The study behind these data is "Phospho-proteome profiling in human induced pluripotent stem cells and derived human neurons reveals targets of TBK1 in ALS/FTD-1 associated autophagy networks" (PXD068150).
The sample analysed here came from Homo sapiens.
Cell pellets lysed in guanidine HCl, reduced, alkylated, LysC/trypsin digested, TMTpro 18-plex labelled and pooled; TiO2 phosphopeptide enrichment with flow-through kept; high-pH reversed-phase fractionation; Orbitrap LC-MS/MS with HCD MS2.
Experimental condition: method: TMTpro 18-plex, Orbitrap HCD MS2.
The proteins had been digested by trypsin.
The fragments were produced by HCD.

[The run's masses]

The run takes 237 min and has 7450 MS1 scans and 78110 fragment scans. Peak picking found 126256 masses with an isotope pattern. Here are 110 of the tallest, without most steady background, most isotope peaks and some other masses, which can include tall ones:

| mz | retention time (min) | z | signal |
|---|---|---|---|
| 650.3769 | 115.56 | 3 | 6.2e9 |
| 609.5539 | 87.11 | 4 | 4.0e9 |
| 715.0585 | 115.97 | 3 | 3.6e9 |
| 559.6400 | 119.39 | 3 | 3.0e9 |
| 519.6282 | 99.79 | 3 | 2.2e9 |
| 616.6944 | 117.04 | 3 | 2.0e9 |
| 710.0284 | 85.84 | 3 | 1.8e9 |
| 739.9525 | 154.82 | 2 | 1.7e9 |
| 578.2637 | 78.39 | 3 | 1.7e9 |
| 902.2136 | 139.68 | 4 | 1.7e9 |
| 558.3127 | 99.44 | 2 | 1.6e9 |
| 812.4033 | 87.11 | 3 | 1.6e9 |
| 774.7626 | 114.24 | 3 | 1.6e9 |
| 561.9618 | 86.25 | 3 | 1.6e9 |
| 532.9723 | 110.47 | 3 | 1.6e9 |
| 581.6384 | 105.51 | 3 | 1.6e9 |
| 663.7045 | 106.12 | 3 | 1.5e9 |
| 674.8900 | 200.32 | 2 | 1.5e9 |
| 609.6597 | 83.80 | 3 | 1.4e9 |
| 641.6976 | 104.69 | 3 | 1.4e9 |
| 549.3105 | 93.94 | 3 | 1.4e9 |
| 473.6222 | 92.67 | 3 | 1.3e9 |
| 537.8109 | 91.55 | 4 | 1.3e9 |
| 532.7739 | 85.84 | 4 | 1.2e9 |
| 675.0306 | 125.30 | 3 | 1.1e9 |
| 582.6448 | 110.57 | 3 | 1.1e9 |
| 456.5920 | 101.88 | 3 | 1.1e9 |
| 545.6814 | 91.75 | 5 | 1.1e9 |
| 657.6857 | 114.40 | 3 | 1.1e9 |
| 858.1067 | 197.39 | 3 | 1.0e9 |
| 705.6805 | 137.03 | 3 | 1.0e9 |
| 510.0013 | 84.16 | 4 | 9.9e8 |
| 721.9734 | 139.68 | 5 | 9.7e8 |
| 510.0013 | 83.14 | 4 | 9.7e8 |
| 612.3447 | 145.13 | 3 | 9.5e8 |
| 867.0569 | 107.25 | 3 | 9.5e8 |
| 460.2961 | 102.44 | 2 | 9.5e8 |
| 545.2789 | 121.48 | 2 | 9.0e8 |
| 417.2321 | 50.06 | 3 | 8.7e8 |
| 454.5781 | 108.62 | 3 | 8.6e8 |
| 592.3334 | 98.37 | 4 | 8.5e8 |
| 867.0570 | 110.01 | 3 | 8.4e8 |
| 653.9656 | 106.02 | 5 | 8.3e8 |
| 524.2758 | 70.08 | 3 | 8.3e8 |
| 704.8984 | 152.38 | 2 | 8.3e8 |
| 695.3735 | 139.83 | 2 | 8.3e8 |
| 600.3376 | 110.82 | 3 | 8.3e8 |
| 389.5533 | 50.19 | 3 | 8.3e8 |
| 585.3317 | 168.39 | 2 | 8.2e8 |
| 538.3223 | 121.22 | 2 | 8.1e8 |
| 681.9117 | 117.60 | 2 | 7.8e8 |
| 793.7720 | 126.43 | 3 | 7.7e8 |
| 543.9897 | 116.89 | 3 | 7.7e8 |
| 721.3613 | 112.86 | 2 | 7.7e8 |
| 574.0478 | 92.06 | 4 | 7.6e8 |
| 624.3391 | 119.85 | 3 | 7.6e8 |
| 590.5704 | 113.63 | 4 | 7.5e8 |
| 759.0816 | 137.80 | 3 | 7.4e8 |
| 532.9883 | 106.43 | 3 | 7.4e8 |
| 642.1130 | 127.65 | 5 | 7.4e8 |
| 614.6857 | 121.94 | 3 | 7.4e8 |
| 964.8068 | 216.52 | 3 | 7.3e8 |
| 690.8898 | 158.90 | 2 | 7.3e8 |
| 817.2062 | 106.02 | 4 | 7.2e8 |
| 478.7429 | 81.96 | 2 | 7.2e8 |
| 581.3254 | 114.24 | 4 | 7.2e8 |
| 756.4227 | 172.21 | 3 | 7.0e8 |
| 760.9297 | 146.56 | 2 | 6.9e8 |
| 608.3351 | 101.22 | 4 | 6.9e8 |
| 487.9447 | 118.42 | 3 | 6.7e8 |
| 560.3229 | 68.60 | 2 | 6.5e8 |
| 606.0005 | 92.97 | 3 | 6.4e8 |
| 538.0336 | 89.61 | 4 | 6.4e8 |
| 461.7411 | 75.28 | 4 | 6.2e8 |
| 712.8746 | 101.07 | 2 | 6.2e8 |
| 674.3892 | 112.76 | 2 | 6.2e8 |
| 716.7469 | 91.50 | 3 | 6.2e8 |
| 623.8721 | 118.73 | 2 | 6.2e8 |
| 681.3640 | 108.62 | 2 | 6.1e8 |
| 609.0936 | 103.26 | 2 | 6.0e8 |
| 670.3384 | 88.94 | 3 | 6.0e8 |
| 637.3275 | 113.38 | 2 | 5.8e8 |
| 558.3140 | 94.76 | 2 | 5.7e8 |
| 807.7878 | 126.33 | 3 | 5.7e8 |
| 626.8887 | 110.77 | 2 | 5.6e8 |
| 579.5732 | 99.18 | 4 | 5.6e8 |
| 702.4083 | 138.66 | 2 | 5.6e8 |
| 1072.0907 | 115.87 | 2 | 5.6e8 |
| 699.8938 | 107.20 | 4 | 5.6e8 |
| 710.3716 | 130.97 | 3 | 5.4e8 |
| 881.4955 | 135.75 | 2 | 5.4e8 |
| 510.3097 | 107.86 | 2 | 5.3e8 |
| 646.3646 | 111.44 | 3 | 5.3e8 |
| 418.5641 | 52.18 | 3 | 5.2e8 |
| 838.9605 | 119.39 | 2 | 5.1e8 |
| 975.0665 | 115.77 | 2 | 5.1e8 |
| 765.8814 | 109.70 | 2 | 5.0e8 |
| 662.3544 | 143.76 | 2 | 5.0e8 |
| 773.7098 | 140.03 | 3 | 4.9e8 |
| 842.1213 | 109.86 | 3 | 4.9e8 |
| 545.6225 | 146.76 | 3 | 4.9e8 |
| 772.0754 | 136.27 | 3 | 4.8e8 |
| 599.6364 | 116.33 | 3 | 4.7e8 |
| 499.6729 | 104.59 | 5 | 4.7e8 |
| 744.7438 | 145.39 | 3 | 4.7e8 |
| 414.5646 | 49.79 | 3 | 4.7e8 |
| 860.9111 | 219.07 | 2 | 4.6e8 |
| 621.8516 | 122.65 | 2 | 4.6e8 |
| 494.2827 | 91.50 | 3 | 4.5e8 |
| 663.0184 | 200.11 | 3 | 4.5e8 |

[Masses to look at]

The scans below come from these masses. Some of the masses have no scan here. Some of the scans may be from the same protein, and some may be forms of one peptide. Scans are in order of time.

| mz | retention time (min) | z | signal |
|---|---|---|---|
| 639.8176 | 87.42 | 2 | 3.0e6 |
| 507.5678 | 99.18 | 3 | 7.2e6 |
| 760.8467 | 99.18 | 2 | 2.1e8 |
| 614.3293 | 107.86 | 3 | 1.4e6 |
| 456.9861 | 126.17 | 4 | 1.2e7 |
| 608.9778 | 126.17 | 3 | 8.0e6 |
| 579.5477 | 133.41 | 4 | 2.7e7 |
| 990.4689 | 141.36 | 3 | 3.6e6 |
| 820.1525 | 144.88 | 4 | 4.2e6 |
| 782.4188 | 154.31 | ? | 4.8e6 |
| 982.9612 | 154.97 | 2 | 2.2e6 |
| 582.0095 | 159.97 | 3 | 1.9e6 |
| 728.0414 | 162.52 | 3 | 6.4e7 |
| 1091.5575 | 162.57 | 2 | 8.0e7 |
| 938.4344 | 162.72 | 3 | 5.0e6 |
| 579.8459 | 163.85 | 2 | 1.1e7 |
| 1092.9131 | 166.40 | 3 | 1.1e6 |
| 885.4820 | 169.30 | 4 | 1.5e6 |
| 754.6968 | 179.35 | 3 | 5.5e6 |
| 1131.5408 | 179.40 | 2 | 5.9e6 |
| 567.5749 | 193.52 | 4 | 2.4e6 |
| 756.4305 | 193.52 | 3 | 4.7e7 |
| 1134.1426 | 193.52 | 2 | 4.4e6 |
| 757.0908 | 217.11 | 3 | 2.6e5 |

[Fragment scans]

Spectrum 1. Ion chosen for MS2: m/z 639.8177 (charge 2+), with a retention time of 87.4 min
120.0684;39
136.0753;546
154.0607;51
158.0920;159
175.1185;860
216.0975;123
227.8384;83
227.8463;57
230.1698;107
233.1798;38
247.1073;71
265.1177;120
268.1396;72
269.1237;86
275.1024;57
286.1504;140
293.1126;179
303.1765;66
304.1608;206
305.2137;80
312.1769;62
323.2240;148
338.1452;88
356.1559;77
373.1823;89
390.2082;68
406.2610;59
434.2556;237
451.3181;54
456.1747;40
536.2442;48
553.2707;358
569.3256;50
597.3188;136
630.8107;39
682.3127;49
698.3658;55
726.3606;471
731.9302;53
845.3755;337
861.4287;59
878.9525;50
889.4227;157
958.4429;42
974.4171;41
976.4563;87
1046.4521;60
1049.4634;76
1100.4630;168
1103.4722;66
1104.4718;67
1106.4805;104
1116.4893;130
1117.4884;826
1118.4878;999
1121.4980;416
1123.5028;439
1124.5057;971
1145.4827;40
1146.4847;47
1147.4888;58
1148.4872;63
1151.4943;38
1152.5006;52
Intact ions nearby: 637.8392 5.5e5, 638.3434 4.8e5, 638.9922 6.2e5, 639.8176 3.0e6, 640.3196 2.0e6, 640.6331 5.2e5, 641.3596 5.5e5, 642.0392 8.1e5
Best candidate: [TMTpro]-EYEYSQR
Est. probability: 99%
Alternative assignments: -
Source protein: Splicing factor, proline- and glutamine-rich (SFPQ, P23246)
Explained peaks: 136.0753: Y immonium | 158.0920: y1-NH3 | 175.1185: y1 | 286.1504: y2-NH3 | 303.1765: y2 | 305.2137: intact tag | 373.1823: y3-NH3 | 390.2082: y3 | 406.2610: a1 | 434.2556: b1 | 456.1747: YEY internal | 536.2442: y4-NH3 | 553.2707: y4 | 569.3256: a2 | 597.3188: b2 | 630.8107: prec-H2O^2+ | 682.3127: y5 | 698.3658: a3 | 726.3606: b3 | 845.3755: y6 | 861.4287: a4 | 889.4227: b4 | 958.4429: b5-H2O | 976.4563: b5

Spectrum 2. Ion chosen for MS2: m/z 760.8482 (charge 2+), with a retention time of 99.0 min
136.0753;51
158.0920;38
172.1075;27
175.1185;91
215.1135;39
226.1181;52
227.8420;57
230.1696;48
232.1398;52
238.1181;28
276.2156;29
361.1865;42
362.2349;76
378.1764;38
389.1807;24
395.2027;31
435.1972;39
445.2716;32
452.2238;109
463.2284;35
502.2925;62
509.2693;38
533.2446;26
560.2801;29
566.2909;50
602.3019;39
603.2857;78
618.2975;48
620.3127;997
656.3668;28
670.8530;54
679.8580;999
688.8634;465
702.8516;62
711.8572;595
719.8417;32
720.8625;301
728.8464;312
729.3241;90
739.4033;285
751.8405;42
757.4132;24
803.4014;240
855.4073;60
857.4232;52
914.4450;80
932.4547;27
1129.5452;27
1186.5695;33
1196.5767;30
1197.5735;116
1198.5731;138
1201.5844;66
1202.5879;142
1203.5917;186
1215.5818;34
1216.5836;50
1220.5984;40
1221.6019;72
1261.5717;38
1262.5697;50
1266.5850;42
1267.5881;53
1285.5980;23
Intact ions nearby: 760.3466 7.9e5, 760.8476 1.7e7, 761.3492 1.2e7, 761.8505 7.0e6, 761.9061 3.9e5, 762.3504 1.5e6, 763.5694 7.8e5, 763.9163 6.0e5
Best candidate: [TMTpro]-GM[Oxidation]GPGT[Phospho]PAGYGR
Est. probability: 99%
Alternative assignments: -
Source protein: Splicing factor, proline- and glutamine-rich (SFPQ, P23246)
Explained peaks: 136.0753: Y immonium | 158.0920: y1-NH3 | 175.1185: y1 | 215.1135: y2-NH3 | 226.1181: PAG internal | 232.1398: y2 | 362.2349: b1 | 378.1764: y3-NH3 | 389.1807: PAGY internal | 395.2027: y3 | 435.1972: y4-NH3 | 445.2716: b2-CH4SO | 452.2238: y4 | 502.2925: b3-CH4SO | 509.2693: b2 | 566.2909: b3 | 603.2857: y6-NH3 | 620.3127: y6 | 656.3668: b5-CH4SO | 711.8572: prec-H3PO4^2+ | 728.8464: prec-CH4SO^2+ | 751.8405: prec-H2O^2+ | 803.4014: b6-H3PO4 | 857.4232: y9-H3PO4 | 914.4450: y10-H3PO4

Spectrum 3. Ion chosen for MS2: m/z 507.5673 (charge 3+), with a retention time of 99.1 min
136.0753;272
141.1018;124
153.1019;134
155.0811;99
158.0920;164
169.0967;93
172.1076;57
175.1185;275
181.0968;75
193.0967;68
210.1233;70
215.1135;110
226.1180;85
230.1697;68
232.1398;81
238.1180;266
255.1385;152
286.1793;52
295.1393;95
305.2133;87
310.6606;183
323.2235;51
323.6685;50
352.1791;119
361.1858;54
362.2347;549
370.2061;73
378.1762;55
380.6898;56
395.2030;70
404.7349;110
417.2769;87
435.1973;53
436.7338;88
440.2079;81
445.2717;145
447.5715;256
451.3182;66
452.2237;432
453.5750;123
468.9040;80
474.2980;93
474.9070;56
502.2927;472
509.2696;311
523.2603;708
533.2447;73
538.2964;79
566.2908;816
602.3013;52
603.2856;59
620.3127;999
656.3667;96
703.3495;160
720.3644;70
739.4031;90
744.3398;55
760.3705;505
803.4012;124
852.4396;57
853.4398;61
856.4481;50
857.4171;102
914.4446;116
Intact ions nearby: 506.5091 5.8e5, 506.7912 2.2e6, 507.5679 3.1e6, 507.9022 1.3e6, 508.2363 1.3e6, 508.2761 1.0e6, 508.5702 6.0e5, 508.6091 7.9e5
The same neutral mass as scan 2, at another charge and at about the same time. Recurring here: scan 2's b1, b2, b3, y1, y2, y3, y4 and y6.
Best candidate: [TMTpro]-GM[Oxidation]GPGT[Phospho]PAGYGR
Est. probability: 99%
Alternative assignments: -
Source protein: Splicing factor, proline- and glutamine-rich (SFPQ, P23246)
Explained peaks: 136.0753: Y immonium | 141.1018: PA-CO internal | 155.0811: GP internal | 158.0920: y1-NH3 | 169.0967: PA internal | 175.1185: y1 | 215.1135: y2-NH3 | 226.1180: PAG internal | 232.1398: y2 | 305.2133: intact tag | 310.6606: y6^2+ | 352.1791: y7-H3PO4^2+ | 362.2347: b1 | 378.1762: y3-NH3 | 380.6898: y8-H3PO4^2+ | 395.2030: y3 | 435.1973: y4-NH3 | 445.2717: b2-CH4SO | 452.2237: y4 | 474.9070: prec-H3PO4^3+ | 502.2927: b3-CH4SO | 509.2696: b2 | 523.2603: y5 | 538.2964: a3 | 566.2908: b3 | 603.2856: y6-NH3 | 620.3127: y6 | 656.3667: b5-CH4SO | 703.3495: y7-H3PO4 | 720.3644: b5 | 760.3705: y8-H3PO4 | 803.4012: b6-H3PO4 | 857.4171: y9-H3PO4 | 914.4446: y10-H3PO4

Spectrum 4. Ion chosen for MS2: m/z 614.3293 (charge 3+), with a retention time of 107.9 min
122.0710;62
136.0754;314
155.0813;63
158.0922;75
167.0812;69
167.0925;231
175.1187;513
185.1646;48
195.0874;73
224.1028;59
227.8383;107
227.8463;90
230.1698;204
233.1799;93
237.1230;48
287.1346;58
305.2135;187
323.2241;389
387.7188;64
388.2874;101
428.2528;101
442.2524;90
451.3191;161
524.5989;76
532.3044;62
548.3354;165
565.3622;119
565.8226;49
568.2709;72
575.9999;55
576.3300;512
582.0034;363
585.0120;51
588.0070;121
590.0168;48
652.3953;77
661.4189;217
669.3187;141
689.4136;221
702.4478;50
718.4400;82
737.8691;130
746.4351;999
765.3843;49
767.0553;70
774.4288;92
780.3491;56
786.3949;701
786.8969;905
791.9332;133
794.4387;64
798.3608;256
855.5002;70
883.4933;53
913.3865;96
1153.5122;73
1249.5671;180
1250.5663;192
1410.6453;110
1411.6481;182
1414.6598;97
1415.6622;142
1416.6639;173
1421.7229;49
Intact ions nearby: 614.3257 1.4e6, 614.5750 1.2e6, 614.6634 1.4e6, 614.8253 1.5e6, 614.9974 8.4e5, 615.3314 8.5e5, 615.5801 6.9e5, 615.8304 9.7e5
Best candidate: unidentified

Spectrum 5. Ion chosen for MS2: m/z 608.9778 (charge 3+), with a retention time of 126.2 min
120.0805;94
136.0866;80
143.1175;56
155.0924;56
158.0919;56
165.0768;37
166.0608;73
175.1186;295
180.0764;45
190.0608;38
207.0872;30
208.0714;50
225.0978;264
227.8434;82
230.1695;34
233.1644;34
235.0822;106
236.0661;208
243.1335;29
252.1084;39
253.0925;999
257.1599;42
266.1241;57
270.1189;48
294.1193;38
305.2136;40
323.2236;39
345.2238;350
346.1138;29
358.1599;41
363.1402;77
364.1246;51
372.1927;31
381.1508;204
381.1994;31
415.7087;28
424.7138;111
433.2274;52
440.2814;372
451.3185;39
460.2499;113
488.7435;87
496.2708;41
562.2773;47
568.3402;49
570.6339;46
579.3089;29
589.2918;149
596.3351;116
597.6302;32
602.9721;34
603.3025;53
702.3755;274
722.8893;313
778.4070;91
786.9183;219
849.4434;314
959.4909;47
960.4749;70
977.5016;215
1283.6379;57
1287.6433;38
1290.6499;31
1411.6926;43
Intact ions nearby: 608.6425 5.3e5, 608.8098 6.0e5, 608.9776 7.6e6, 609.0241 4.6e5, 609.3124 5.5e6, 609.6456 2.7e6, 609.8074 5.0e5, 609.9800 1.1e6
Best candidate: [TMTpro]-DHQYQFLEDAVR
Est. probability: 99%
Alternative assignments: -
Source protein: Transcription intermediary factor 1-beta (TRIM28, Q13263)
Explained peaks: 120.0805: F immonium | 158.0919: y1-NH3 | 175.1186: y1 | 257.1599: y2-NH3 | 305.2136: intact tag | 345.2238: y3 | 358.1599: LED internal | 415.7087: b4-H2O^2+ | 424.7138: b4^2+ | 460.2499: y4 | 488.7435: b5^2+ | 562.2773: b6^2+ | 589.2918: y5 | 602.9721: prec-H2O^3+ | 603.3025: prec-NH3^3+ | 702.3755: y6 | 849.4434: y7 | 959.4909: y8-H2O | 960.4749: y8-NH3 | 977.5016: y8

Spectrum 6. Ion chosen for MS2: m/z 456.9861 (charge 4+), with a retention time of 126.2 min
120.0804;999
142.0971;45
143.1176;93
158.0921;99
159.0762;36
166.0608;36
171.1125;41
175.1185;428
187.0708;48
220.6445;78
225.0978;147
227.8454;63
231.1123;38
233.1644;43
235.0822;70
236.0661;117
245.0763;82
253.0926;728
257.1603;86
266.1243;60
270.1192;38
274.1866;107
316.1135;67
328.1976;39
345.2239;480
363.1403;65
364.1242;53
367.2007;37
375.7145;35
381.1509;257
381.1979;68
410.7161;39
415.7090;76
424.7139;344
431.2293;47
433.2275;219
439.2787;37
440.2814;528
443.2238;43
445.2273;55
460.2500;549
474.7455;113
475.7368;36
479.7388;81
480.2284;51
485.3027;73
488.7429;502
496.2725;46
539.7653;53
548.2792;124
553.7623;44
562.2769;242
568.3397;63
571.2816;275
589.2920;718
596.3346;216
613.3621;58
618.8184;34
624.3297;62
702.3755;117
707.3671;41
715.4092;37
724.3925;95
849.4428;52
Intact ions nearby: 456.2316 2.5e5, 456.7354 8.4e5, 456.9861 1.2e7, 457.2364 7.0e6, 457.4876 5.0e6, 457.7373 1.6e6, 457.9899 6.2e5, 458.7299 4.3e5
The same neutral mass as scan 5, in a different charge state and at about the same time. Shared peaks include scan 5's b5^2+, b6^2+, y1, y3, y4, y5, y6 and y7.
Best candidate: [TMTpro]-DHQYQFLEDAVR
Est. probability: 99%
Alternative assignments: -
Source protein: Transcription intermediary factor 1-beta (TRIM28, Q13263)
Explained peaks: 120.0804: F immonium | 143.1176: AV-CO internal | 158.0921: y1-NH3 | 159.0762: DA-CO internal | 171.1125: AV internal | 175.1185: y1 | 187.0708: DA internal | 245.0763: ED internal | 257.1603: y2-NH3 | 266.1243: HQ internal | 274.1866: y2 | 316.1135: EDA internal | 328.1976: y3-NH3 | 345.2239: y3 | 415.7090: b4-H2O^2+ | 424.7139: b4^2+ | 443.2238: y4-NH3 | 460.2500: y4 | 479.7388: b5-H2O^2+ | 480.2284: b5-NH3^2+ | 488.7429: b5^2+ | 553.7623: b6-NH3^2+ | 562.2769: b6^2+ | 571.2816: y5-H2O | 589.2920: y5 | 618.8184: b7^2+ | 702.3755: y6 | 849.4428: y7

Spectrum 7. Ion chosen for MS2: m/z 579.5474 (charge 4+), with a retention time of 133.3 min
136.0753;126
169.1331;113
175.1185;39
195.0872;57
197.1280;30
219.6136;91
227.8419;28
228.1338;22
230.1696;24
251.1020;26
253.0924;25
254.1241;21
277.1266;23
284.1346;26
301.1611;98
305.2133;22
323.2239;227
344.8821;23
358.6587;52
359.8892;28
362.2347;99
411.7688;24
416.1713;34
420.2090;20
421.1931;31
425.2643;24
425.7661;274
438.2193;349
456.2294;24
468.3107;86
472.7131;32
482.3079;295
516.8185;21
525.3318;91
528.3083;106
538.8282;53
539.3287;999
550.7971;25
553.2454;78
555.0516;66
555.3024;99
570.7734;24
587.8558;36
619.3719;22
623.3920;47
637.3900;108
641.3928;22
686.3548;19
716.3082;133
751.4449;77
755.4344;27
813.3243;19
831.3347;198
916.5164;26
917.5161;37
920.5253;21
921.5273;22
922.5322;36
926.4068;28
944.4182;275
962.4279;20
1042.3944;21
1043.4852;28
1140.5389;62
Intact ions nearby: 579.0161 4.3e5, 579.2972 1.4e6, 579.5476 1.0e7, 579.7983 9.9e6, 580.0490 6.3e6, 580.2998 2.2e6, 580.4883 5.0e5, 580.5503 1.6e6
Best candidate: no peptide assigned

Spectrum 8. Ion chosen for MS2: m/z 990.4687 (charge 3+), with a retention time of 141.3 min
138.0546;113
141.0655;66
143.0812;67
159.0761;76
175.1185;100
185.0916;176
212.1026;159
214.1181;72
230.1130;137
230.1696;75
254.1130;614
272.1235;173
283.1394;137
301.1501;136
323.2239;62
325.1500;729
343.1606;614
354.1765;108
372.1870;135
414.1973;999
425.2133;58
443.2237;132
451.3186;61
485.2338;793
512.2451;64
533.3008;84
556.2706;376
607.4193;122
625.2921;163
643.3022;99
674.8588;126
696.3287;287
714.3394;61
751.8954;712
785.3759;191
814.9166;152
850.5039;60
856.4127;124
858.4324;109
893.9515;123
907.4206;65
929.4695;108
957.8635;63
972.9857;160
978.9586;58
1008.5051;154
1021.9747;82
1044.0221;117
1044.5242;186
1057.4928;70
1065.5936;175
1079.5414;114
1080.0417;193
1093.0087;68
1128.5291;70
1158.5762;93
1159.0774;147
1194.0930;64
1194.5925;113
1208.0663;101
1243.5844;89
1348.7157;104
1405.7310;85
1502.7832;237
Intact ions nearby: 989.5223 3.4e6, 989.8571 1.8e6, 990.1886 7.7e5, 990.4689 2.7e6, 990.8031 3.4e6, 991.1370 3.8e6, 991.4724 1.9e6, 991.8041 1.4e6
Best candidate: [Acetyl]-AASAAAASAAAASAASGS[Phospho]PGPGEGSAGGEK[TMTpro]R
Est. probability: 98%
Alternative assignments: -
Source protein: Transcription intermediary factor 1-beta (TRIM28, Q13263)
Explained peaks: 141.0655: AS-H2O internal | 143.0812: AA internal | 159.0761: AS internal | 175.1185: y1 | 185.0916: b2 | 212.1026: GPG internal | 214.1181: AAA internal | 230.1130: ASA internal | 254.1130: b3-H2O | 272.1235: b3 | 301.1501: ASAA internal | 325.1500: b4-H2O | 343.1606: b4 | 414.1973: b5 | 485.2338: b6 | 533.3008: y8^2+ | 556.2706: b7 | 607.4193: y2 | 625.2921: b8-H2O | 643.3022: b8 | 674.8588: y11^2+ | 696.3287: b9-H2O | 714.3394: b9 | 751.8954: y13^2+ | 785.3759: b10 | 814.9166: y15-H3PO4^2+ | 850.5039: y5 | 856.4127: b11 | 858.4324: y16-H3PO4^2+ | 893.9515: y17-H3PO4^2+ | 907.4206: y16^2+ | 929.4695: y18-H3PO4^2+ | 972.9857: y19-H3PO4^2+ | 1008.5051: y20-H3PO4^2+ | 1021.9747: y19^2+ | 1044.0221: y21-H3PO4^2+ | 1044.5242: y21-H3PO4^2+ isotope | 1057.4928: y20^2+ | 1065.5936: y8 | 1079.5414: y22-H3PO4^2+ | 1080.0417: y22-H3PO4^2+ isotope | 1093.0087: y21^2+ | 1128.5291: y22^2+ | 1158.5762: y24-H3PO4^2+ | 1159.0774: y24-H3PO4^2+ isotope | 1194.0930: y25-H3PO4^2+ | 1194.5925: y25-H3PO4^2+ isotope | 1243.5844: b16 | 1348.7157: y11 | 1405.7310: y12 | 1502.7832: y13

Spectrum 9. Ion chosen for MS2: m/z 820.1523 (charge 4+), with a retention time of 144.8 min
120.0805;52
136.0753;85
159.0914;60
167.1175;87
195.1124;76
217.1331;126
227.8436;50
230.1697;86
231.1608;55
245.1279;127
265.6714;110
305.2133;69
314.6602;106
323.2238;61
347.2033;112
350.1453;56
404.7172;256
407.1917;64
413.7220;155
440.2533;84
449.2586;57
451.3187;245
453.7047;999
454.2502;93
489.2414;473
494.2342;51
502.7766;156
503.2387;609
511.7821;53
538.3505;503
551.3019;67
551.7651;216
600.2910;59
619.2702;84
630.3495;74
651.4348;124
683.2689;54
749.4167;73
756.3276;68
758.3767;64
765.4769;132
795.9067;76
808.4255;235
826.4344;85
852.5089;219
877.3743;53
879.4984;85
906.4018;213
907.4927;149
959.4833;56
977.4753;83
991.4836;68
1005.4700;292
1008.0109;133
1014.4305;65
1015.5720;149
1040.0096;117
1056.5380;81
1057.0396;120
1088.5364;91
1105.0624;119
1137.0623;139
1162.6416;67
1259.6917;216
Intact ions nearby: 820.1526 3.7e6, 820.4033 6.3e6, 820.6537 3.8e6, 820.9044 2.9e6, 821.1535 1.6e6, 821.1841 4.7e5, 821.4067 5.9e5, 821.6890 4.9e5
Best candidate: [TMTpro]-RS[Phospho]YDVPPPPM[Oxidation]EPDHPFYSNISK[TMTpro]
Est. probability: 99%
Alternative assignments: -
Source protein: Phosphoglycerate mutase 1 (PGAM1, P18669) (or a close relative)
Explained peaks: 120.0805: F immonium | 136.0753: Y immonium | 167.1175: PP-CO internal | 195.1124: PP internal | 217.1331: PF-CO internal | 231.1608: b1^2+ | 245.1279: PF internal | 265.6714: b2-H3PO4^2+ | 305.2133: intact tag | 314.6602: b2^2+ | 347.2033: b3-H3PO4^2+ | 350.1453: PDH internal | 404.7172: b4-H3PO4^2+ | 451.3187: y1 | 453.7047: b4^2+ | 454.2502: b5-H3PO4^2+ | 494.2342: b5-H2O^2+ | 502.7766: b6-H3PO4^2+ | 503.2387: b5^2+ | 538.3505: y2 | 551.3019: b7-H3PO4^2+ | 551.7651: b6^2+ | 600.2910: b7^2+ | 630.3495: y8^2+ | 651.4348: y3 | 683.2689: PPM[Oxidation]EPD internal | 758.3767: y17^3+ | 765.4769: y4 | 795.9067: y11-H2O^2+ | 808.4255: b4-H3PO4 | 852.5089: y5 | 906.4018: b4 | 907.4927: b5-H3PO4 | 959.4833: y14-CH4SO^2+ | 977.4753: a5 | 991.4836: y14^2+ | 1005.4700: b5 | 1008.0109: y15-CH4SO^2+ | 1015.5720: y6 | 1040.0096: y15^2+ | 1056.5380: y16-CH4SO^2+ | 1057.0396: y16-CH4SO^2+ isotope | 1088.5364: y16^2+ | 1105.0624: y17-CH4SO^2+ | 1137.0623: y17^2+ | 1162.6416: y7 | 1259.6917: y8

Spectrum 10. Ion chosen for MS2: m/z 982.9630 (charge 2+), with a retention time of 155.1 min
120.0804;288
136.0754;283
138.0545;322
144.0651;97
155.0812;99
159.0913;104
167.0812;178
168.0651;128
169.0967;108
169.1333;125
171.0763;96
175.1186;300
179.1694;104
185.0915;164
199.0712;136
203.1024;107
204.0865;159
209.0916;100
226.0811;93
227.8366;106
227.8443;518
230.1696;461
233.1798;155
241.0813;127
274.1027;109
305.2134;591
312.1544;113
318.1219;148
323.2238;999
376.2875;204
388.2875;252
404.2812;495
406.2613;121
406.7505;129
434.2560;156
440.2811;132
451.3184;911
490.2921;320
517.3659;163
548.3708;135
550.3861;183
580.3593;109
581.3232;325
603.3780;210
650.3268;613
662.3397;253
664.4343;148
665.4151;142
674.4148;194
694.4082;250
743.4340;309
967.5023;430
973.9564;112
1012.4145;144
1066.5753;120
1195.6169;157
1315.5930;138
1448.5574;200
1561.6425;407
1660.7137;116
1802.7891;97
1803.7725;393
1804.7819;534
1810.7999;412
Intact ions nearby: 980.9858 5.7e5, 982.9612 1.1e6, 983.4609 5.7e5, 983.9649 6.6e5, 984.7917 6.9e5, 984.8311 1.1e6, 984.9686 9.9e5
Best candidate: [TMTpro]-VLFC[Carbamidomethyl]ESC[Carbamidomethyl]DTLTC[Carbamidomethyl]R
Est. probability: 99%
Alternative assignments: -
Source protein: Transcription intermediary factor 1-beta (TRIM28, Q13263)
Explained peaks: 120.0804: F immonium | 175.1186: y1 | 305.2134: intact tag | 318.1219: y2-NH3 | 376.2875: a1 | 404.2812: b1 | 517.3659: b2 | 650.3268: y5 | 664.4343: b3 | 973.9564: prec-H2O^2+ | 1012.4145: y8 | 1315.5930: b8 | 1448.5574: y11 | 1561.6425: y12

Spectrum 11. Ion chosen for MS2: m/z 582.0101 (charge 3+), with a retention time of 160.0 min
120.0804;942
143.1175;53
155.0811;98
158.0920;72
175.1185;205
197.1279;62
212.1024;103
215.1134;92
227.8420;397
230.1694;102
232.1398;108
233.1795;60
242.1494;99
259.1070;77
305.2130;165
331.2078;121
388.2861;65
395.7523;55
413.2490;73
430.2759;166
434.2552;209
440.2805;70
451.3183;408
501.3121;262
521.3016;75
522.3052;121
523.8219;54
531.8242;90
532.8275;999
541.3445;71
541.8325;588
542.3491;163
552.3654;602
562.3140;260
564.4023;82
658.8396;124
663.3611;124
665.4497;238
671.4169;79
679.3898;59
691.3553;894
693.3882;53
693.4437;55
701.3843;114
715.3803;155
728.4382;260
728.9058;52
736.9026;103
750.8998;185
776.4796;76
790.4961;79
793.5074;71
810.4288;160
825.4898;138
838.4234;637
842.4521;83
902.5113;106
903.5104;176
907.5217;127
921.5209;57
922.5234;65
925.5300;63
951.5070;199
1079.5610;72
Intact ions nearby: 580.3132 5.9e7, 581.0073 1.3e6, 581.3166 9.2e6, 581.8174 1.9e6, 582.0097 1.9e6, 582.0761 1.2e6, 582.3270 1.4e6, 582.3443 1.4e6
Best candidate: [TMTpro]-EQEFLQLTK[TMTpro]
Est. probability: 99%
Alternative assignments: -
Source protein: Kelch repeat and BTB domain-containing protein 8 (KBTBD8, Q8NFY9)
Explained peaks: 120.0804: F immonium | 242.1494: LQ internal | 305.2130: intact tag | 434.2552: b1 | 451.3183: y1 | 552.3654: y2 | 562.3140: b2 | 663.3611: a3 | 665.4497: y3 | 691.3553: b3 | 776.4796: y4-NH3 | 793.5074: y4 | 810.4288: a4 | 838.4234: b4 | 951.5070: b5 | 1079.5610: b6

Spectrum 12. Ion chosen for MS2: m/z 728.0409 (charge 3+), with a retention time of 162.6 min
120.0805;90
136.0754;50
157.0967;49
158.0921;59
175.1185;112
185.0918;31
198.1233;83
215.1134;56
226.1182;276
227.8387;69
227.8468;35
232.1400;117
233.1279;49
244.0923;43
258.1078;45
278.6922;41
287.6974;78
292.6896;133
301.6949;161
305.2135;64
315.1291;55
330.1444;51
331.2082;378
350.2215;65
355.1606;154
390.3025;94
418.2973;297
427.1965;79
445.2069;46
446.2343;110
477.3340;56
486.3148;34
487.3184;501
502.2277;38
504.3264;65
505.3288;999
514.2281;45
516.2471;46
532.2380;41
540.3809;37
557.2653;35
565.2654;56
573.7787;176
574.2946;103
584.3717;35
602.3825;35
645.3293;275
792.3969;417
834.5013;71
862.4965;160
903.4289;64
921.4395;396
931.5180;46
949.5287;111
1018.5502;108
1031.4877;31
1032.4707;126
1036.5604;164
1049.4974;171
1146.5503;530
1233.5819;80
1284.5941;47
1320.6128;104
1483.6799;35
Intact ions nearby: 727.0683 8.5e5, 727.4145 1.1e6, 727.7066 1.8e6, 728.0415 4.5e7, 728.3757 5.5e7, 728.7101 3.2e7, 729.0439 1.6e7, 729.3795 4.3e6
Best candidate: [TMTpro]-LSPPYSSPQEFAQDVGR
Est. probability: 99%
Alternative assignments: -
Source protein: Transcription intermediary factor 1-beta (TRIM28, Q13263)
Explained peaks: 120.0805: F immonium | 136.0754: Y immonium | 157.0967: VG internal | 158.0921: y1-NH3 | 175.1185: y1 | 185.0918: SP internal | 198.1233: PQ-CO internal | 215.1134: y2-NH3 | 226.1182: PQ internal | 232.1400: y2 | 244.0923: QD internal | 258.1078: QE internal | 305.2135: intact tag | 315.1291: AQD internal | 331.2082: y3 | 355.1606: PQE internal | 390.3025: a1 | 418.2973: b1 | 445.2069: SPPY internal | 446.2343: y4 | 477.3340: a2 | 487.3184: b2-H2O | 502.2277: PQEF internal | 505.3288: b2 | 516.2471: y9-H2O^2+ | 532.2380: PPYSS internal | 557.2653: y5-NH3 | 565.2654: y10-NH3^2+ | 573.7787: y10^2+ | 574.2946: y5 | 584.3717: b3-H2O | 602.3825: b3 | 645.3293: y6 | 792.3969: y7 | 834.5013: a5 | 862.4965: b5 | 903.4289: y8-H2O | 921.4395: y8 | 931.5180: b6-H2O | 949.5287: b6 | 1018.5502: b7-H2O | 1031.4877: y9-H2O | 1032.4707: y9-NH3 | 1036.5604: b7 | 1049.4974: y9 | 1146.5503: y10 | 1233.5819: y11 | 1320.6128: y12 | 1483.6799: y13

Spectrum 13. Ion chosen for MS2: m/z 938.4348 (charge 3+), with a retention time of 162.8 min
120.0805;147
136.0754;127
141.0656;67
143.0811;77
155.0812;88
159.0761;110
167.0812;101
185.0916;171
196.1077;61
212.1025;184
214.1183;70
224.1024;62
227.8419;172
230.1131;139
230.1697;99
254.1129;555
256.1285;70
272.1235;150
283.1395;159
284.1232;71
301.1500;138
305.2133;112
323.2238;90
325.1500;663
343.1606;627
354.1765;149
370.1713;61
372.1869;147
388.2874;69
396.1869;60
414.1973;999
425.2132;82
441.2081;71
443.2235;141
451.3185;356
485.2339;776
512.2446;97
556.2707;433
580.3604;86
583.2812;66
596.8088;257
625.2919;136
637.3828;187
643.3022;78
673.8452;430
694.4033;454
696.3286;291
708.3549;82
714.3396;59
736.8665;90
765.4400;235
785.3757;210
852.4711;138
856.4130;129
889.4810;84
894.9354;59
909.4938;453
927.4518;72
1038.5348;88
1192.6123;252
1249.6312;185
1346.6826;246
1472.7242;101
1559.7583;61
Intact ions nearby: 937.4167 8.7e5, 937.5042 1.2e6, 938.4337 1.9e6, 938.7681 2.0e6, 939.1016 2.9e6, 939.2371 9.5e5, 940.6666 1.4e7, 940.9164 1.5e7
Relative to scan 8, the neutral mass is about 156.10 Da lighter. Recurring here: that scan's b4, b5, b6, b7, b8, b9, b10 and b11. Moved by the same mass, divided by the ion's charge: scan 8's y2 to 451.3185 (y1 here), y5 to 694.4033 (y4 here), y8 to 909.4938 (y7 here), y11 to 1192.6123 (y10 here), y11^2+ to 596.8088 (y10^2+ here).
Best candidate: [Acetyl]-AASAAAASAAAASAASGS[Phospho]PGPGEGSAGGEK[TMTpro]
Est. probability: 95%
Alternative assignments: -
Source protein: Transcription intermediary factor 1-beta (TRIM28, Q13263)
Explained peaks: 141.0656: AS-H2O internal | 143.0811: AA internal | 155.0812: PG internal | 159.0761: AS internal | 167.0812: b2-H2O | 185.0916: b2 | 212.1025: GPG internal | 214.1183: AAA internal | 230.1131: ASA internal | 254.1129: b3-H2O | 272.1235: b3 | 284.1232: PGE internal | 301.1500: ASAA internal | 305.2133: intact tag | 325.1500: b4-H2O | 343.1606: b4 | 396.1869: b5-H2O | 414.1973: b5 | 451.3185: y1 | 485.2339: b6 | 556.2707: b7 | 580.3604: y2 | 596.8088: y10^2+ | 625.2919: b8-H2O | 637.3828: y3 | 643.3022: b8 | 673.8452: y12^2+ | 694.4033: y4 | 696.3286: b9-H2O | 708.3549: y13-H3PO4^2+ | 714.3396: b9 | 736.8665: y14-H3PO4^2+ | 765.4400: y5 | 785.3757: b10 | 852.4711: y6 | 856.4130: b11 | 894.9354: y18-H3PO4^2+ | 909.4938: y7 | 927.4518: b12 | 1038.5348: y8 | 1192.6123: y10 | 1249.6312: y11 | 1346.6826: y12 | 1472.7242: y14-H3PO4 | 1559.7583: y15-H3PO4

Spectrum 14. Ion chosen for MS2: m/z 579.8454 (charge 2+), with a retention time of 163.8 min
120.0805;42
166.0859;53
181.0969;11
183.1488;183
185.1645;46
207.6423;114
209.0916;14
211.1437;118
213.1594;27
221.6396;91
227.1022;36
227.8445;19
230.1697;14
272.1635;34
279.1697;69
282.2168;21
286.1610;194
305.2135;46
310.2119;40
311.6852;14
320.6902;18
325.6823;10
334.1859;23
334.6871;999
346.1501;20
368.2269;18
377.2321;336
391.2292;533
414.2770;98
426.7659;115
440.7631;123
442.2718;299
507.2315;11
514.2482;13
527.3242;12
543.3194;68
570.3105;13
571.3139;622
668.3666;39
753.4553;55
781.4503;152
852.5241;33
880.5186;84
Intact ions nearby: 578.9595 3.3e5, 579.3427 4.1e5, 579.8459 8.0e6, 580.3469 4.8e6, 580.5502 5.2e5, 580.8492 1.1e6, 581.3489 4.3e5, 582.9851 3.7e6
Best candidate: [TMTpro]-HEPLVLF
Est. probability: 99%
Alternative assignments: -
Source protein: Transcription intermediary factor 1-beta (TRIM28, Q13263)
Explained peaks: 120.0805: F immonium | 166.0859: y1 | 183.1488: PL-CO internal | 185.1645: LV-CO internal | 209.0916: EP-H2O internal | 211.1437: PL internal | 213.1594: LV internal | 227.1022: EP internal | 279.1697: y2 | 305.2135: intact tag | 310.2119: PLV internal | 391.2292: b4^2+ | 414.2770: a1 | 440.7631: b5^2+ | 442.2718: b1 | 543.3194: a2 | 571.3139: b2 | 668.3666: b3 | 753.4553: a4 | 781.4503: b4 | 852.5241: a5 | 880.5186: b5

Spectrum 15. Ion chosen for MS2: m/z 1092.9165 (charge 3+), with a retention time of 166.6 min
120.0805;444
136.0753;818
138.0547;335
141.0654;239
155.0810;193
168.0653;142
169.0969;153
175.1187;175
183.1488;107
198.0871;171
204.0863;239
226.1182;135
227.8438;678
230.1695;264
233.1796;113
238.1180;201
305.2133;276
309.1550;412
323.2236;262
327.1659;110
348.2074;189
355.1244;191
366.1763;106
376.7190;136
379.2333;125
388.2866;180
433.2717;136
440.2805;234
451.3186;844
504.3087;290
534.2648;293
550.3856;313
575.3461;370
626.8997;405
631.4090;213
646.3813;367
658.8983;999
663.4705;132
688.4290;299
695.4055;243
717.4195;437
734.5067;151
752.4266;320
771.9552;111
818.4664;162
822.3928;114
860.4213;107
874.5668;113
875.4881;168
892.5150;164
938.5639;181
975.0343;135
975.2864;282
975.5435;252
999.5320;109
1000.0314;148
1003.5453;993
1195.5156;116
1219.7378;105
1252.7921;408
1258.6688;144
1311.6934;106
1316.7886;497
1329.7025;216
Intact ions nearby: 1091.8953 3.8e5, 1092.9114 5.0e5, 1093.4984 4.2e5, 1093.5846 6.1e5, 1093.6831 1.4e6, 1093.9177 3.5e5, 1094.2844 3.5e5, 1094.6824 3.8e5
Best candidate: [TMTpro]-GAAAAATGQPGTAPAGT[Phospho]PGAPPLAGM[Oxidation]AIVK[TMTpro]
Est. probability: 99%
Alternative assignments: -
Source protein: Transcription intermediary factor 1-beta (TRIM28, Q13263)
Explained peaks: 226.1182: PAG internal | 305.2133: intact tag | 327.1659: PGTA internal | 379.2333: APPL internal | 433.2717: b2 | 451.3186: y1 | 504.3087: b3 | 550.3856: y2 | 575.3461: b4 | 626.8997: y10-CH4SO^2+ | 646.3813: b5 | 658.8983: y10^2+ | 663.4705: y3 | 717.4195: b6 | 734.5067: y4 | 818.4664: b7 | 874.5668: y6-CH4SO | 875.4881: b8 | 938.5639: y6 | 1003.5453: b9 | 1219.7378: y9 | 1252.7921: y10-CH4SO | 1258.6688: b12 | 1311.6934: b13-H2O | 1316.7886: y10 | 1329.7025: b13

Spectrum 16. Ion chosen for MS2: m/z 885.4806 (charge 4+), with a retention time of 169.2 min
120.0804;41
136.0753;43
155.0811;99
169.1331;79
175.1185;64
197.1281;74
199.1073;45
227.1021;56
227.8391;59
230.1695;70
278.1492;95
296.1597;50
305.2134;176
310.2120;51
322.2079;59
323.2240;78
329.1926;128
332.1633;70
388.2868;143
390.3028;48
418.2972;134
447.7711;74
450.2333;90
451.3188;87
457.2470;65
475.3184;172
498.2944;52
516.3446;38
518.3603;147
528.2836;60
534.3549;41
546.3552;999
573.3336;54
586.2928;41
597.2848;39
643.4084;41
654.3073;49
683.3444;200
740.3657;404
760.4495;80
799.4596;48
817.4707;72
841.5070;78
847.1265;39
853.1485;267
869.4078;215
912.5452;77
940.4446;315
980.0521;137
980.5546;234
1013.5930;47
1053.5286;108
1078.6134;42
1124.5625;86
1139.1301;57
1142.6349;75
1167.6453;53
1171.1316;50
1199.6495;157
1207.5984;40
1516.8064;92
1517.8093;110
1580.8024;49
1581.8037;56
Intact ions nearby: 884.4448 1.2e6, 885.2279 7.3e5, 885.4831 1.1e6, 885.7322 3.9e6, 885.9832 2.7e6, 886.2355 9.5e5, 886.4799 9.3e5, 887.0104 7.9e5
Best candidate: [TMTpro]-IGAPPTATEGPETK[TMTpro]PVLM[Oxidation]ALAEGPGAEGPR
Est. probability: 98%
Alternative assignments: -
Source protein: Transcription intermediary factor 1-beta (TRIM28, Q13263)
Explained peaks: 155.0811: GP internal | 169.1331: PV-CO internal | 175.1185: y1 | 197.1281: PV internal | 199.1073: PT internal | 227.1021: PE internal | 278.1492: PPT-H2O internal | 296.1597: PPT internal | 305.2134: intact tag | 310.2120: PVL internal | 329.1926: y3 | 332.1633: LM[Oxidation]A internal | 390.3028: a1 | 418.2972: b1 | 457.2470: PVLM[Oxidation] internal | 475.3184: b2 | 516.3446: TK[TMTpro]-H2O internal | 518.3603: a3 | 528.2836: PVLM[Oxidation]A internal | 534.3549: TK[TMTpro] internal | 546.3552: b3 | 586.2928: y6 | 597.2848: PPTATE internal | 643.4084: b4 | 683.3444: y7 | 740.3657: y8 | 760.4495: PETK[TMTpro] internal | 841.5070: b6 | 869.4078: y9 | 912.5452: b7 | 940.4446: y10 | 980.0521: b14^2+ | 980.5546: b14^2+ isotope | 1013.5930: b8 | 1053.5286: y11 | 1124.5625: y12 | 1142.6349: b9 | 1199.6495: b10 | 1207.5984: y13-CH4SO | 1516.8064: y16-CH4SO | 1517.8093: y16-CH4SO isotope | 1580.8024: y16 | 1581.8037: y16 isotope

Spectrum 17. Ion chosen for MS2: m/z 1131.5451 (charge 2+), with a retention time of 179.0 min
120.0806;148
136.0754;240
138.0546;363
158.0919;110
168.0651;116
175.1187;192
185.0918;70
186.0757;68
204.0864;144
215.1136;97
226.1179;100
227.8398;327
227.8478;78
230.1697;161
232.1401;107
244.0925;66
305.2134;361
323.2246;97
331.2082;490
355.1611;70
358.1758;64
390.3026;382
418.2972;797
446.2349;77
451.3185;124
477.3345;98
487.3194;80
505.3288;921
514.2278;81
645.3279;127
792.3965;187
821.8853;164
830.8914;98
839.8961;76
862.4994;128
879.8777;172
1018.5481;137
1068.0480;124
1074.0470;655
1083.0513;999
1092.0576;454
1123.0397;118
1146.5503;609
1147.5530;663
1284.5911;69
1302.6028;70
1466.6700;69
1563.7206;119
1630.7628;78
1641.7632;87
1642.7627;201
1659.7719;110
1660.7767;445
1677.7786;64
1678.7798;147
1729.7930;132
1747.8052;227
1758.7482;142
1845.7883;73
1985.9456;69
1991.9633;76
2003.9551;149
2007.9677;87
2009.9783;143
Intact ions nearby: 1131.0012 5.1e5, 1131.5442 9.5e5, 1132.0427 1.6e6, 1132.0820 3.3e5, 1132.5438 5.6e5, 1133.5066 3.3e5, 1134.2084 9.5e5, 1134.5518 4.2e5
Compared with scan 12, the neutral mass is about 79.97 Da heavier. Shared peaks include scan 12's b5, y1, y2, y3, y4, y6, y7 and y10.
Best candidate: [TMTpro]-LSPPYSS[Phospho]PQEFAQDVGR
Est. probability: 80%
Alternative assignments: [TMTpro]-LSPPYS[Phospho]SPQEFAQDVGR [15%]
Source protein: Transcription intermediary factor 1-beta (TRIM28, Q13263)
Explained peaks (top candidate): 120.0806: F immonium | 136.0754: Y immonium | 158.0919: y1-NH3 | 175.1187: y1 | 215.1136: y2-NH3 | 232.1401: y2 | 305.2134: intact tag | 331.2082: y3 | 355.1611: PQE internal | 358.1758: PPY internal | 390.3026: a1 | 418.2972: b1 | 446.2349: y4 | 477.3345: a2 | 487.3194: b2-H2O | 505.3288: b2 | 645.3279: y6 | 792.3965: y7 | 862.4994: b5 | 1018.5481: b7-H3PO4 | 1146.5503: y10 | 1147.5530: y10 isotope | 1302.6028: y12-H3PO4 | 1659.7719: y15-H3PO4

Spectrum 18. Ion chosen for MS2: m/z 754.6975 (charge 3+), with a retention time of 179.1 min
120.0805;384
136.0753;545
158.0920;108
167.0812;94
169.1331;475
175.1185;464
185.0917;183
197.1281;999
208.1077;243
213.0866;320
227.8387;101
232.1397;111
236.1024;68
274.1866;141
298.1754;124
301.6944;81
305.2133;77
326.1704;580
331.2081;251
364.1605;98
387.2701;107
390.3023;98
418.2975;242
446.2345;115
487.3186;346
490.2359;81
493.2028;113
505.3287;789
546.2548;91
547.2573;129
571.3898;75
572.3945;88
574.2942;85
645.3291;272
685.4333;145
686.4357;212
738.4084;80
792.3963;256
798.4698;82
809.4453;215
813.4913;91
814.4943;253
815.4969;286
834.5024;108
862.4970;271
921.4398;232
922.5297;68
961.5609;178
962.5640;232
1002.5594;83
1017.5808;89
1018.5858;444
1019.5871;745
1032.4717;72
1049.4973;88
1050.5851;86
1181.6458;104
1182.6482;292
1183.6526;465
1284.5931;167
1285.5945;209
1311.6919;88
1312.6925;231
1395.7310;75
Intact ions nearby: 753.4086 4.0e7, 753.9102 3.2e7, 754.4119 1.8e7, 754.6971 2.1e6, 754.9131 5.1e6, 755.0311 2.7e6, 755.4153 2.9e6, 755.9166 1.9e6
Relative to scan 12, this peptide measures about 79.97 Da heavier. The peaks in common include scan 12's y2, y3, y4, y5, y6, y7, y8 and y9.
Best candidate: [TMTpro]-LSPPYSS[Phospho]PQEFAQDVGR
Est. probability: 80%
Alternative assignments: [TMTpro]-LSPPYS[Phospho]SPQEFAQDVGR [15%]
Source protein: Transcription intermediary factor 1-beta (TRIM28, Q13263)
Explained peaks (top candidate): 120.0805: F immonium | 136.0753: Y immonium | 158.0920: y1-NH3 | 175.1185: y1 | 232.1397: y2 | 305.2133: intact tag | 331.2081: y3 | 390.3023: a1 | 418.2975: b1 | 446.2345: y4 | 487.3186: b2-H2O | 505.3287: b2 | 574.2942: y5 | 645.3291: y6 | 792.3963: y7 | 834.5024: a5 | 862.4970: b5 | 921.4398: y8 | 1032.4717: y9-NH3 | 1049.4973: y9

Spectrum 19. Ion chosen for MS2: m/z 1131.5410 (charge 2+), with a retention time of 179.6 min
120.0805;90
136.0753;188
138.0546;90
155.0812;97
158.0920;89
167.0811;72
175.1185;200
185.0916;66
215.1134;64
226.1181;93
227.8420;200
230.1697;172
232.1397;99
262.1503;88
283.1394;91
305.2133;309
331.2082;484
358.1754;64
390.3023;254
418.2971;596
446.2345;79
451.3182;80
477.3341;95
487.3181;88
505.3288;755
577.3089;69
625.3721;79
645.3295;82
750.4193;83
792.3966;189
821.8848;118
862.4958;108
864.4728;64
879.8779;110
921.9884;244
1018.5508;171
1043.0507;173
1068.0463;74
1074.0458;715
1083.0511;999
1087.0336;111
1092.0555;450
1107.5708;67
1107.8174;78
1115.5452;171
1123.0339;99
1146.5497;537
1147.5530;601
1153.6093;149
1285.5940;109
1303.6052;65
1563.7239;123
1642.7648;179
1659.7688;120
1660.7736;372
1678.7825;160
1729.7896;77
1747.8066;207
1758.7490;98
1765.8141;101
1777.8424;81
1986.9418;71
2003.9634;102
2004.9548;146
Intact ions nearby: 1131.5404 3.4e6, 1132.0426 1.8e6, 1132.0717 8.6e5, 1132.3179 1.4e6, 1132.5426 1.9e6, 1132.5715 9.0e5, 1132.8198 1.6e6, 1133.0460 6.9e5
Compared with scan 12, the neutral mass is about 79.97 Da heavier. The peaks in common include that scan's b5, y1, y2, y3, y4, y6, y7 and y10.
Best candidate: [TMTpro]-LSPPYSS[Phospho]PQEFAQDVGR
Est. probability: 80%
Alternative assignments: [TMTpro]-LSPPYS[Phospho]SPQEFAQDVGR [15%]
Source protein: Transcription intermediary factor 1-beta (TRIM28, Q13263)
Explained peaks (top candidate): 120.0805: F immonium | 136.0753: Y immonium | 158.0920: y1-NH3 | 175.1185: y1 | 215.1134: y2-NH3 | 232.1397: y2 | 305.2133: intact tag | 331.2082: y3 | 358.1754: PPY internal | 390.3023: a1 | 418.2971: b1 | 446.2345: y4 | 477.3341: a2 | 487.3181: b2-H2O | 505.3288: b2 | 645.3295: y6 | 792.3966: y7 | 862.4958: b5 | 1018.5508: b7-H3PO4 | 1123.0339: prec-NH3^2+ | 1146.5497: y10 | 1147.5530: y10 isotope | 1659.7688: y15-H3PO4

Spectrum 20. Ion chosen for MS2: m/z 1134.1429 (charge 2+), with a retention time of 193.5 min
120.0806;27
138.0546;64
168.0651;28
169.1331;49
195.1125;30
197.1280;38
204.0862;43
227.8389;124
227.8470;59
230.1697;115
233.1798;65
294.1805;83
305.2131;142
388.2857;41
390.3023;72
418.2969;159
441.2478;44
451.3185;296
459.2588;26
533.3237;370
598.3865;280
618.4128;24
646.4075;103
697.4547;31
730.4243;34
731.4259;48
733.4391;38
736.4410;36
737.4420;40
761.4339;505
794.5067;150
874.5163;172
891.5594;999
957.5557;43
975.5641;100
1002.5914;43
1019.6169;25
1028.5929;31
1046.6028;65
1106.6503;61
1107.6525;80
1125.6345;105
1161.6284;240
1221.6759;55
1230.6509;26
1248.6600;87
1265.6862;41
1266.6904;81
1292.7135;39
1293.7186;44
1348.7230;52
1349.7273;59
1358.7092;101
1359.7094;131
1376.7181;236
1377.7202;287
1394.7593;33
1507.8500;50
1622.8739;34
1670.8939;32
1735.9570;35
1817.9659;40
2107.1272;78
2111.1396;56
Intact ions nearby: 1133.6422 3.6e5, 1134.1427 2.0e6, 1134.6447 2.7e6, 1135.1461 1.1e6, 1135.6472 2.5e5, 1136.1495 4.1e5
Best candidate: [TMTpro]-LDLDLTADSQPPVFK[TMTpro]
Est. probability: 99%
Alternative assignments: -
Source protein: Transcription intermediary factor 1-beta (TRIM28, Q13263)
Explained peaks: 120.0806: F immonium | 169.1331: PV-CO internal | 195.1125: PP internal | 197.1280: PV internal | 294.1805: PPV internal | 305.2131: intact tag | 390.3023: a1 | 418.2969: b1 | 441.2478: PPVF internal | 451.3185: y1 | 533.3237: b2 | 598.3865: y2 | 618.4128: a3 | 646.4075: b3 | 697.4547: y3 | 733.4391: a4 | 761.4339: b4 | 794.5067: y4 | 874.5163: b5 | 891.5594: y5 | 957.5557: b6-H2O | 975.5641: b6 | 1002.5914: y6-NH3 | 1019.6169: y6 | 1028.5929: b7-H2O | 1046.6028: b7 | 1106.6503: y7 | 1107.6525: y7 isotope | 1125.6345: prec-NH3^2+ | 1161.6284: b8 | 1221.6759: y8 | 1230.6509: b9-H2O | 1248.6600: b9 | 1292.7135: y9 | 1293.7186: y9 isotope | 1348.7230: a10 | 1349.7273: a10 isotope | 1358.7092: b10-H2O | 1359.7094: b10-H2O isotope | 1376.7181: b10 | 1377.7202: b10 isotope

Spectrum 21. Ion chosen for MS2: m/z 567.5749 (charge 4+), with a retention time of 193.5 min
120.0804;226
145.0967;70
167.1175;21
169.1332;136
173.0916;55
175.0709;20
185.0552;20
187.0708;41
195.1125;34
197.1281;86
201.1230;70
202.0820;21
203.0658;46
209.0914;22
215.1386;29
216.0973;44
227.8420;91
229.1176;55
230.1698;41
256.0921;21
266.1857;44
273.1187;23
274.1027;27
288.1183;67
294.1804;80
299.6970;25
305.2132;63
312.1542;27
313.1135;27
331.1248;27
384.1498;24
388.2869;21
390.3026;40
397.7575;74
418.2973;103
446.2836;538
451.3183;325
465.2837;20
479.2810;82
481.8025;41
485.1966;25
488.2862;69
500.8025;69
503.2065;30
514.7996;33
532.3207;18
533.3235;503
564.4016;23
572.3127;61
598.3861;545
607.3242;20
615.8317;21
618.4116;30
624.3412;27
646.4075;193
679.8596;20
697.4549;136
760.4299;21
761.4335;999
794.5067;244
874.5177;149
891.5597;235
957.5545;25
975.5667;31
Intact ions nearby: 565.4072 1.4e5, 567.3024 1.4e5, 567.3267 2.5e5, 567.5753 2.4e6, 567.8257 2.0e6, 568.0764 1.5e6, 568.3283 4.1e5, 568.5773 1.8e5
The same neutral mass as scan 20, at another charge and at about the same time. The peaks in common include that scan's b4, b5, b6, y1, y2, y3, y4 and y5.
Best candidate: [TMTpro]-LDLDLTADSQPPVFK[TMTpro]
Est. probability: 99%
Alternative assignments: -
Source protein: Transcription intermediary factor 1-beta (TRIM28, Q13263)
Explained peaks: 120.0804: F immonium | 145.0967: TA-CO internal | 167.1175: PP-CO internal | 169.1332: PV-CO internal | 173.0916: TA internal | 175.0709: DS-CO internal | 185.0552: DS-H2O internal | 187.0708: AD internal | 195.1125: PP internal | 197.1281: PV internal | 201.1230: DL-CO internal | 203.0658: DS internal | 215.1386: LT internal | 216.0973: SQ internal | 229.1176: DL internal | 256.0921: ADS-H2O internal | 274.1027: ADS internal | 288.1183: TAD internal | 294.1804: PPV internal | 299.6970: y2^2+ | 305.2132: intact tag | 313.1135: DSQ-H2O internal | 331.1248: DSQ internal | 390.3026: a1 | 397.7575: y4^2+ | 418.2973: b1 | 446.2836: y5^2+ | 451.3183: y1 | 533.3235: b2 | 598.3861: y2 | 618.4116: a3 | 646.4075: b3 | 697.4549: y3 | 761.4335: b4 | 794.5067: y4 | 874.5177: b5 | 891.5597: y5 | 957.5545: b6-H2O | 975.5667: b6

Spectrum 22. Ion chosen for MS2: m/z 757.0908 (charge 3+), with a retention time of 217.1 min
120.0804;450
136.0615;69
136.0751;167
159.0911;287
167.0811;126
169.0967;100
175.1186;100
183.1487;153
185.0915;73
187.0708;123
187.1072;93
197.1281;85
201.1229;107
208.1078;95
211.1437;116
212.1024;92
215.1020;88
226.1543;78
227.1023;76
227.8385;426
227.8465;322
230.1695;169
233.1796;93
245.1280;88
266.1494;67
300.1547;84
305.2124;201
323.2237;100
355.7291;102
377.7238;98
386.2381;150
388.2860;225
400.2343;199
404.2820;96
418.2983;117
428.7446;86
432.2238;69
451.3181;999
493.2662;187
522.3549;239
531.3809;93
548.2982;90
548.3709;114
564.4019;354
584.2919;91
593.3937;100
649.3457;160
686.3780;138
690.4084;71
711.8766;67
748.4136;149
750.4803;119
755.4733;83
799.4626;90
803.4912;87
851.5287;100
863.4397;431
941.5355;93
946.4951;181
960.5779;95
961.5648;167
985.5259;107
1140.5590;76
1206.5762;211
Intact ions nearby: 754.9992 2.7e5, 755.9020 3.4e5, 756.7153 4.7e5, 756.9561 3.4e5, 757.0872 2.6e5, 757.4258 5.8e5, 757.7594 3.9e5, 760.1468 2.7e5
Best candidate: [TMTpro]-NETVDVEDIVTWLK[TMTpro]
Est. probability: 99%
Alternative assignments: -
Source protein: Zinc finger CCHC domain-containing protein 3 (ZCCHC3, Q9NUD5)
Explained peaks: 159.0911: W immonium | 305.2124: intact tag | 451.3181: y1 | 548.2982: b2 | 564.4019: y2 | 649.3457: b3 | 748.4136: b4 | 750.4803: y3 | 851.5287: y4 | 863.4397: b5 | 1206.5762: b8

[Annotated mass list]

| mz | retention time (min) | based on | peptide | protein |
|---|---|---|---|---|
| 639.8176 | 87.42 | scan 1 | [TMTpro]-EYEYSQR | SFPQ |
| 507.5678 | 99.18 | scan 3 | [TMTpro]-GM[Oxidation]GPGT[Phospho]PAGYGR | SFPQ |
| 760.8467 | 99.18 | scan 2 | [TMTpro]-GM[Oxidation]GPGT[Phospho]PAGYGR | SFPQ |
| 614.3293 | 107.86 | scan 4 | unknown | - |
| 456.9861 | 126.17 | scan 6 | [TMTpro]-DHQYQFLEDAVR | TRIM28 |
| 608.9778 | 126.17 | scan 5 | [TMTpro]-DHQYQFLEDAVR | TRIM28 |
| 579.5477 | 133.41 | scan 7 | unknown | - |
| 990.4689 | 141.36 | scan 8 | [Acetyl]-AASAAAASAAAASAASGS[Phospho]PGPGEGSAGGEK[TMTpro]R | TRIM28 |
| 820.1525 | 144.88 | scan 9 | [TMTpro]-RS[Phospho]YDVPPPPM[Oxidation]EPDHPFYSNISK[TMTpro] | PGAM1 (or a close relative) |
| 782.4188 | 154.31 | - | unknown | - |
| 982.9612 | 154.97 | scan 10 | [TMTpro]-VLFC[Carbamidomethyl]ESC[Carbamidomethyl]DTLTC[Carbamidomethyl]R | TRIM28 |
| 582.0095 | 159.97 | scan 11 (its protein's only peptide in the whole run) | [TMTpro]-EQEFLQLTK[TMTpro] | KBTBD8 (rests on one peptide) |
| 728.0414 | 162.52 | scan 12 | [TMTpro]-LSPPYSSPQEFAQDVGR | TRIM28 |
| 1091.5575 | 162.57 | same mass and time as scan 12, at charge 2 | [TMTpro]-LSPPYSSPQEFAQDVGR | TRIM28 |
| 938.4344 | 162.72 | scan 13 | [Acetyl]-AASAAAASAAAASAASGS[Phospho]PGPGEGSAGGEK[TMTpro] | TRIM28 |
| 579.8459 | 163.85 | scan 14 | [TMTpro]-HEPLVLF | TRIM28 |
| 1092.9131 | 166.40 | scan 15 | [TMTpro]-GAAAAATGQPGTAPAGT[Phospho]PGAPPLAGM[Oxidation]AIVK[TMTpro] | TRIM28 |
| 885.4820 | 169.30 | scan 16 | [TMTpro]-IGAPPTATEGPETK[TMTpro]PVLM[Oxidation]ALAEGPGAEGPR | TRIM28 |
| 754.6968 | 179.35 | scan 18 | [TMTpro]-LSPPYSS[Phospho]PQEFAQDVGR (site uncertain) | TRIM28 |
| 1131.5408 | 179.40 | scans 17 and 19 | [TMTpro]-LSPPYSS[Phospho]PQEFAQDVGR (site uncertain) | TRIM28 |
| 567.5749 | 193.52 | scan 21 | [TMTpro]-LDLDLTADSQPPVFK[TMTpro] | TRIM28 |
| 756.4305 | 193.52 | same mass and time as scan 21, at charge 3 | [TMTpro]-LDLDLTADSQPPVFK[TMTpro] | TRIM28 |
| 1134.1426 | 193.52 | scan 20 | [TMTpro]-LDLDLTADSQPPVFK[TMTpro] | TRIM28 |
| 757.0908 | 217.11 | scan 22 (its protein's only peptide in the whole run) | [TMTpro]-NETVDVEDIVTWLK[TMTpro] | ZCCHC3 (rests on one peptide) |

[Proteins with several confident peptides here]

- Scans 1, 2 and 3: 2 peptides of Splicing factor, proline- and glutamine-rich (SFPQ, P23246). These scans cover residues 487-493 and 682-693 of its 707 residues.
- Scans 5, 6, 8, 10, 12, 13, 14, 15, 16, 17, 18, 19, 20 and 21: 9 peptides of Transcription intermediary factor 1-beta (TRIM28, Q13263). These scans cover residues 2-32, 214-230, 239-250, 493-507, 525-554, 562-591 and 751-767 of its 835 residues.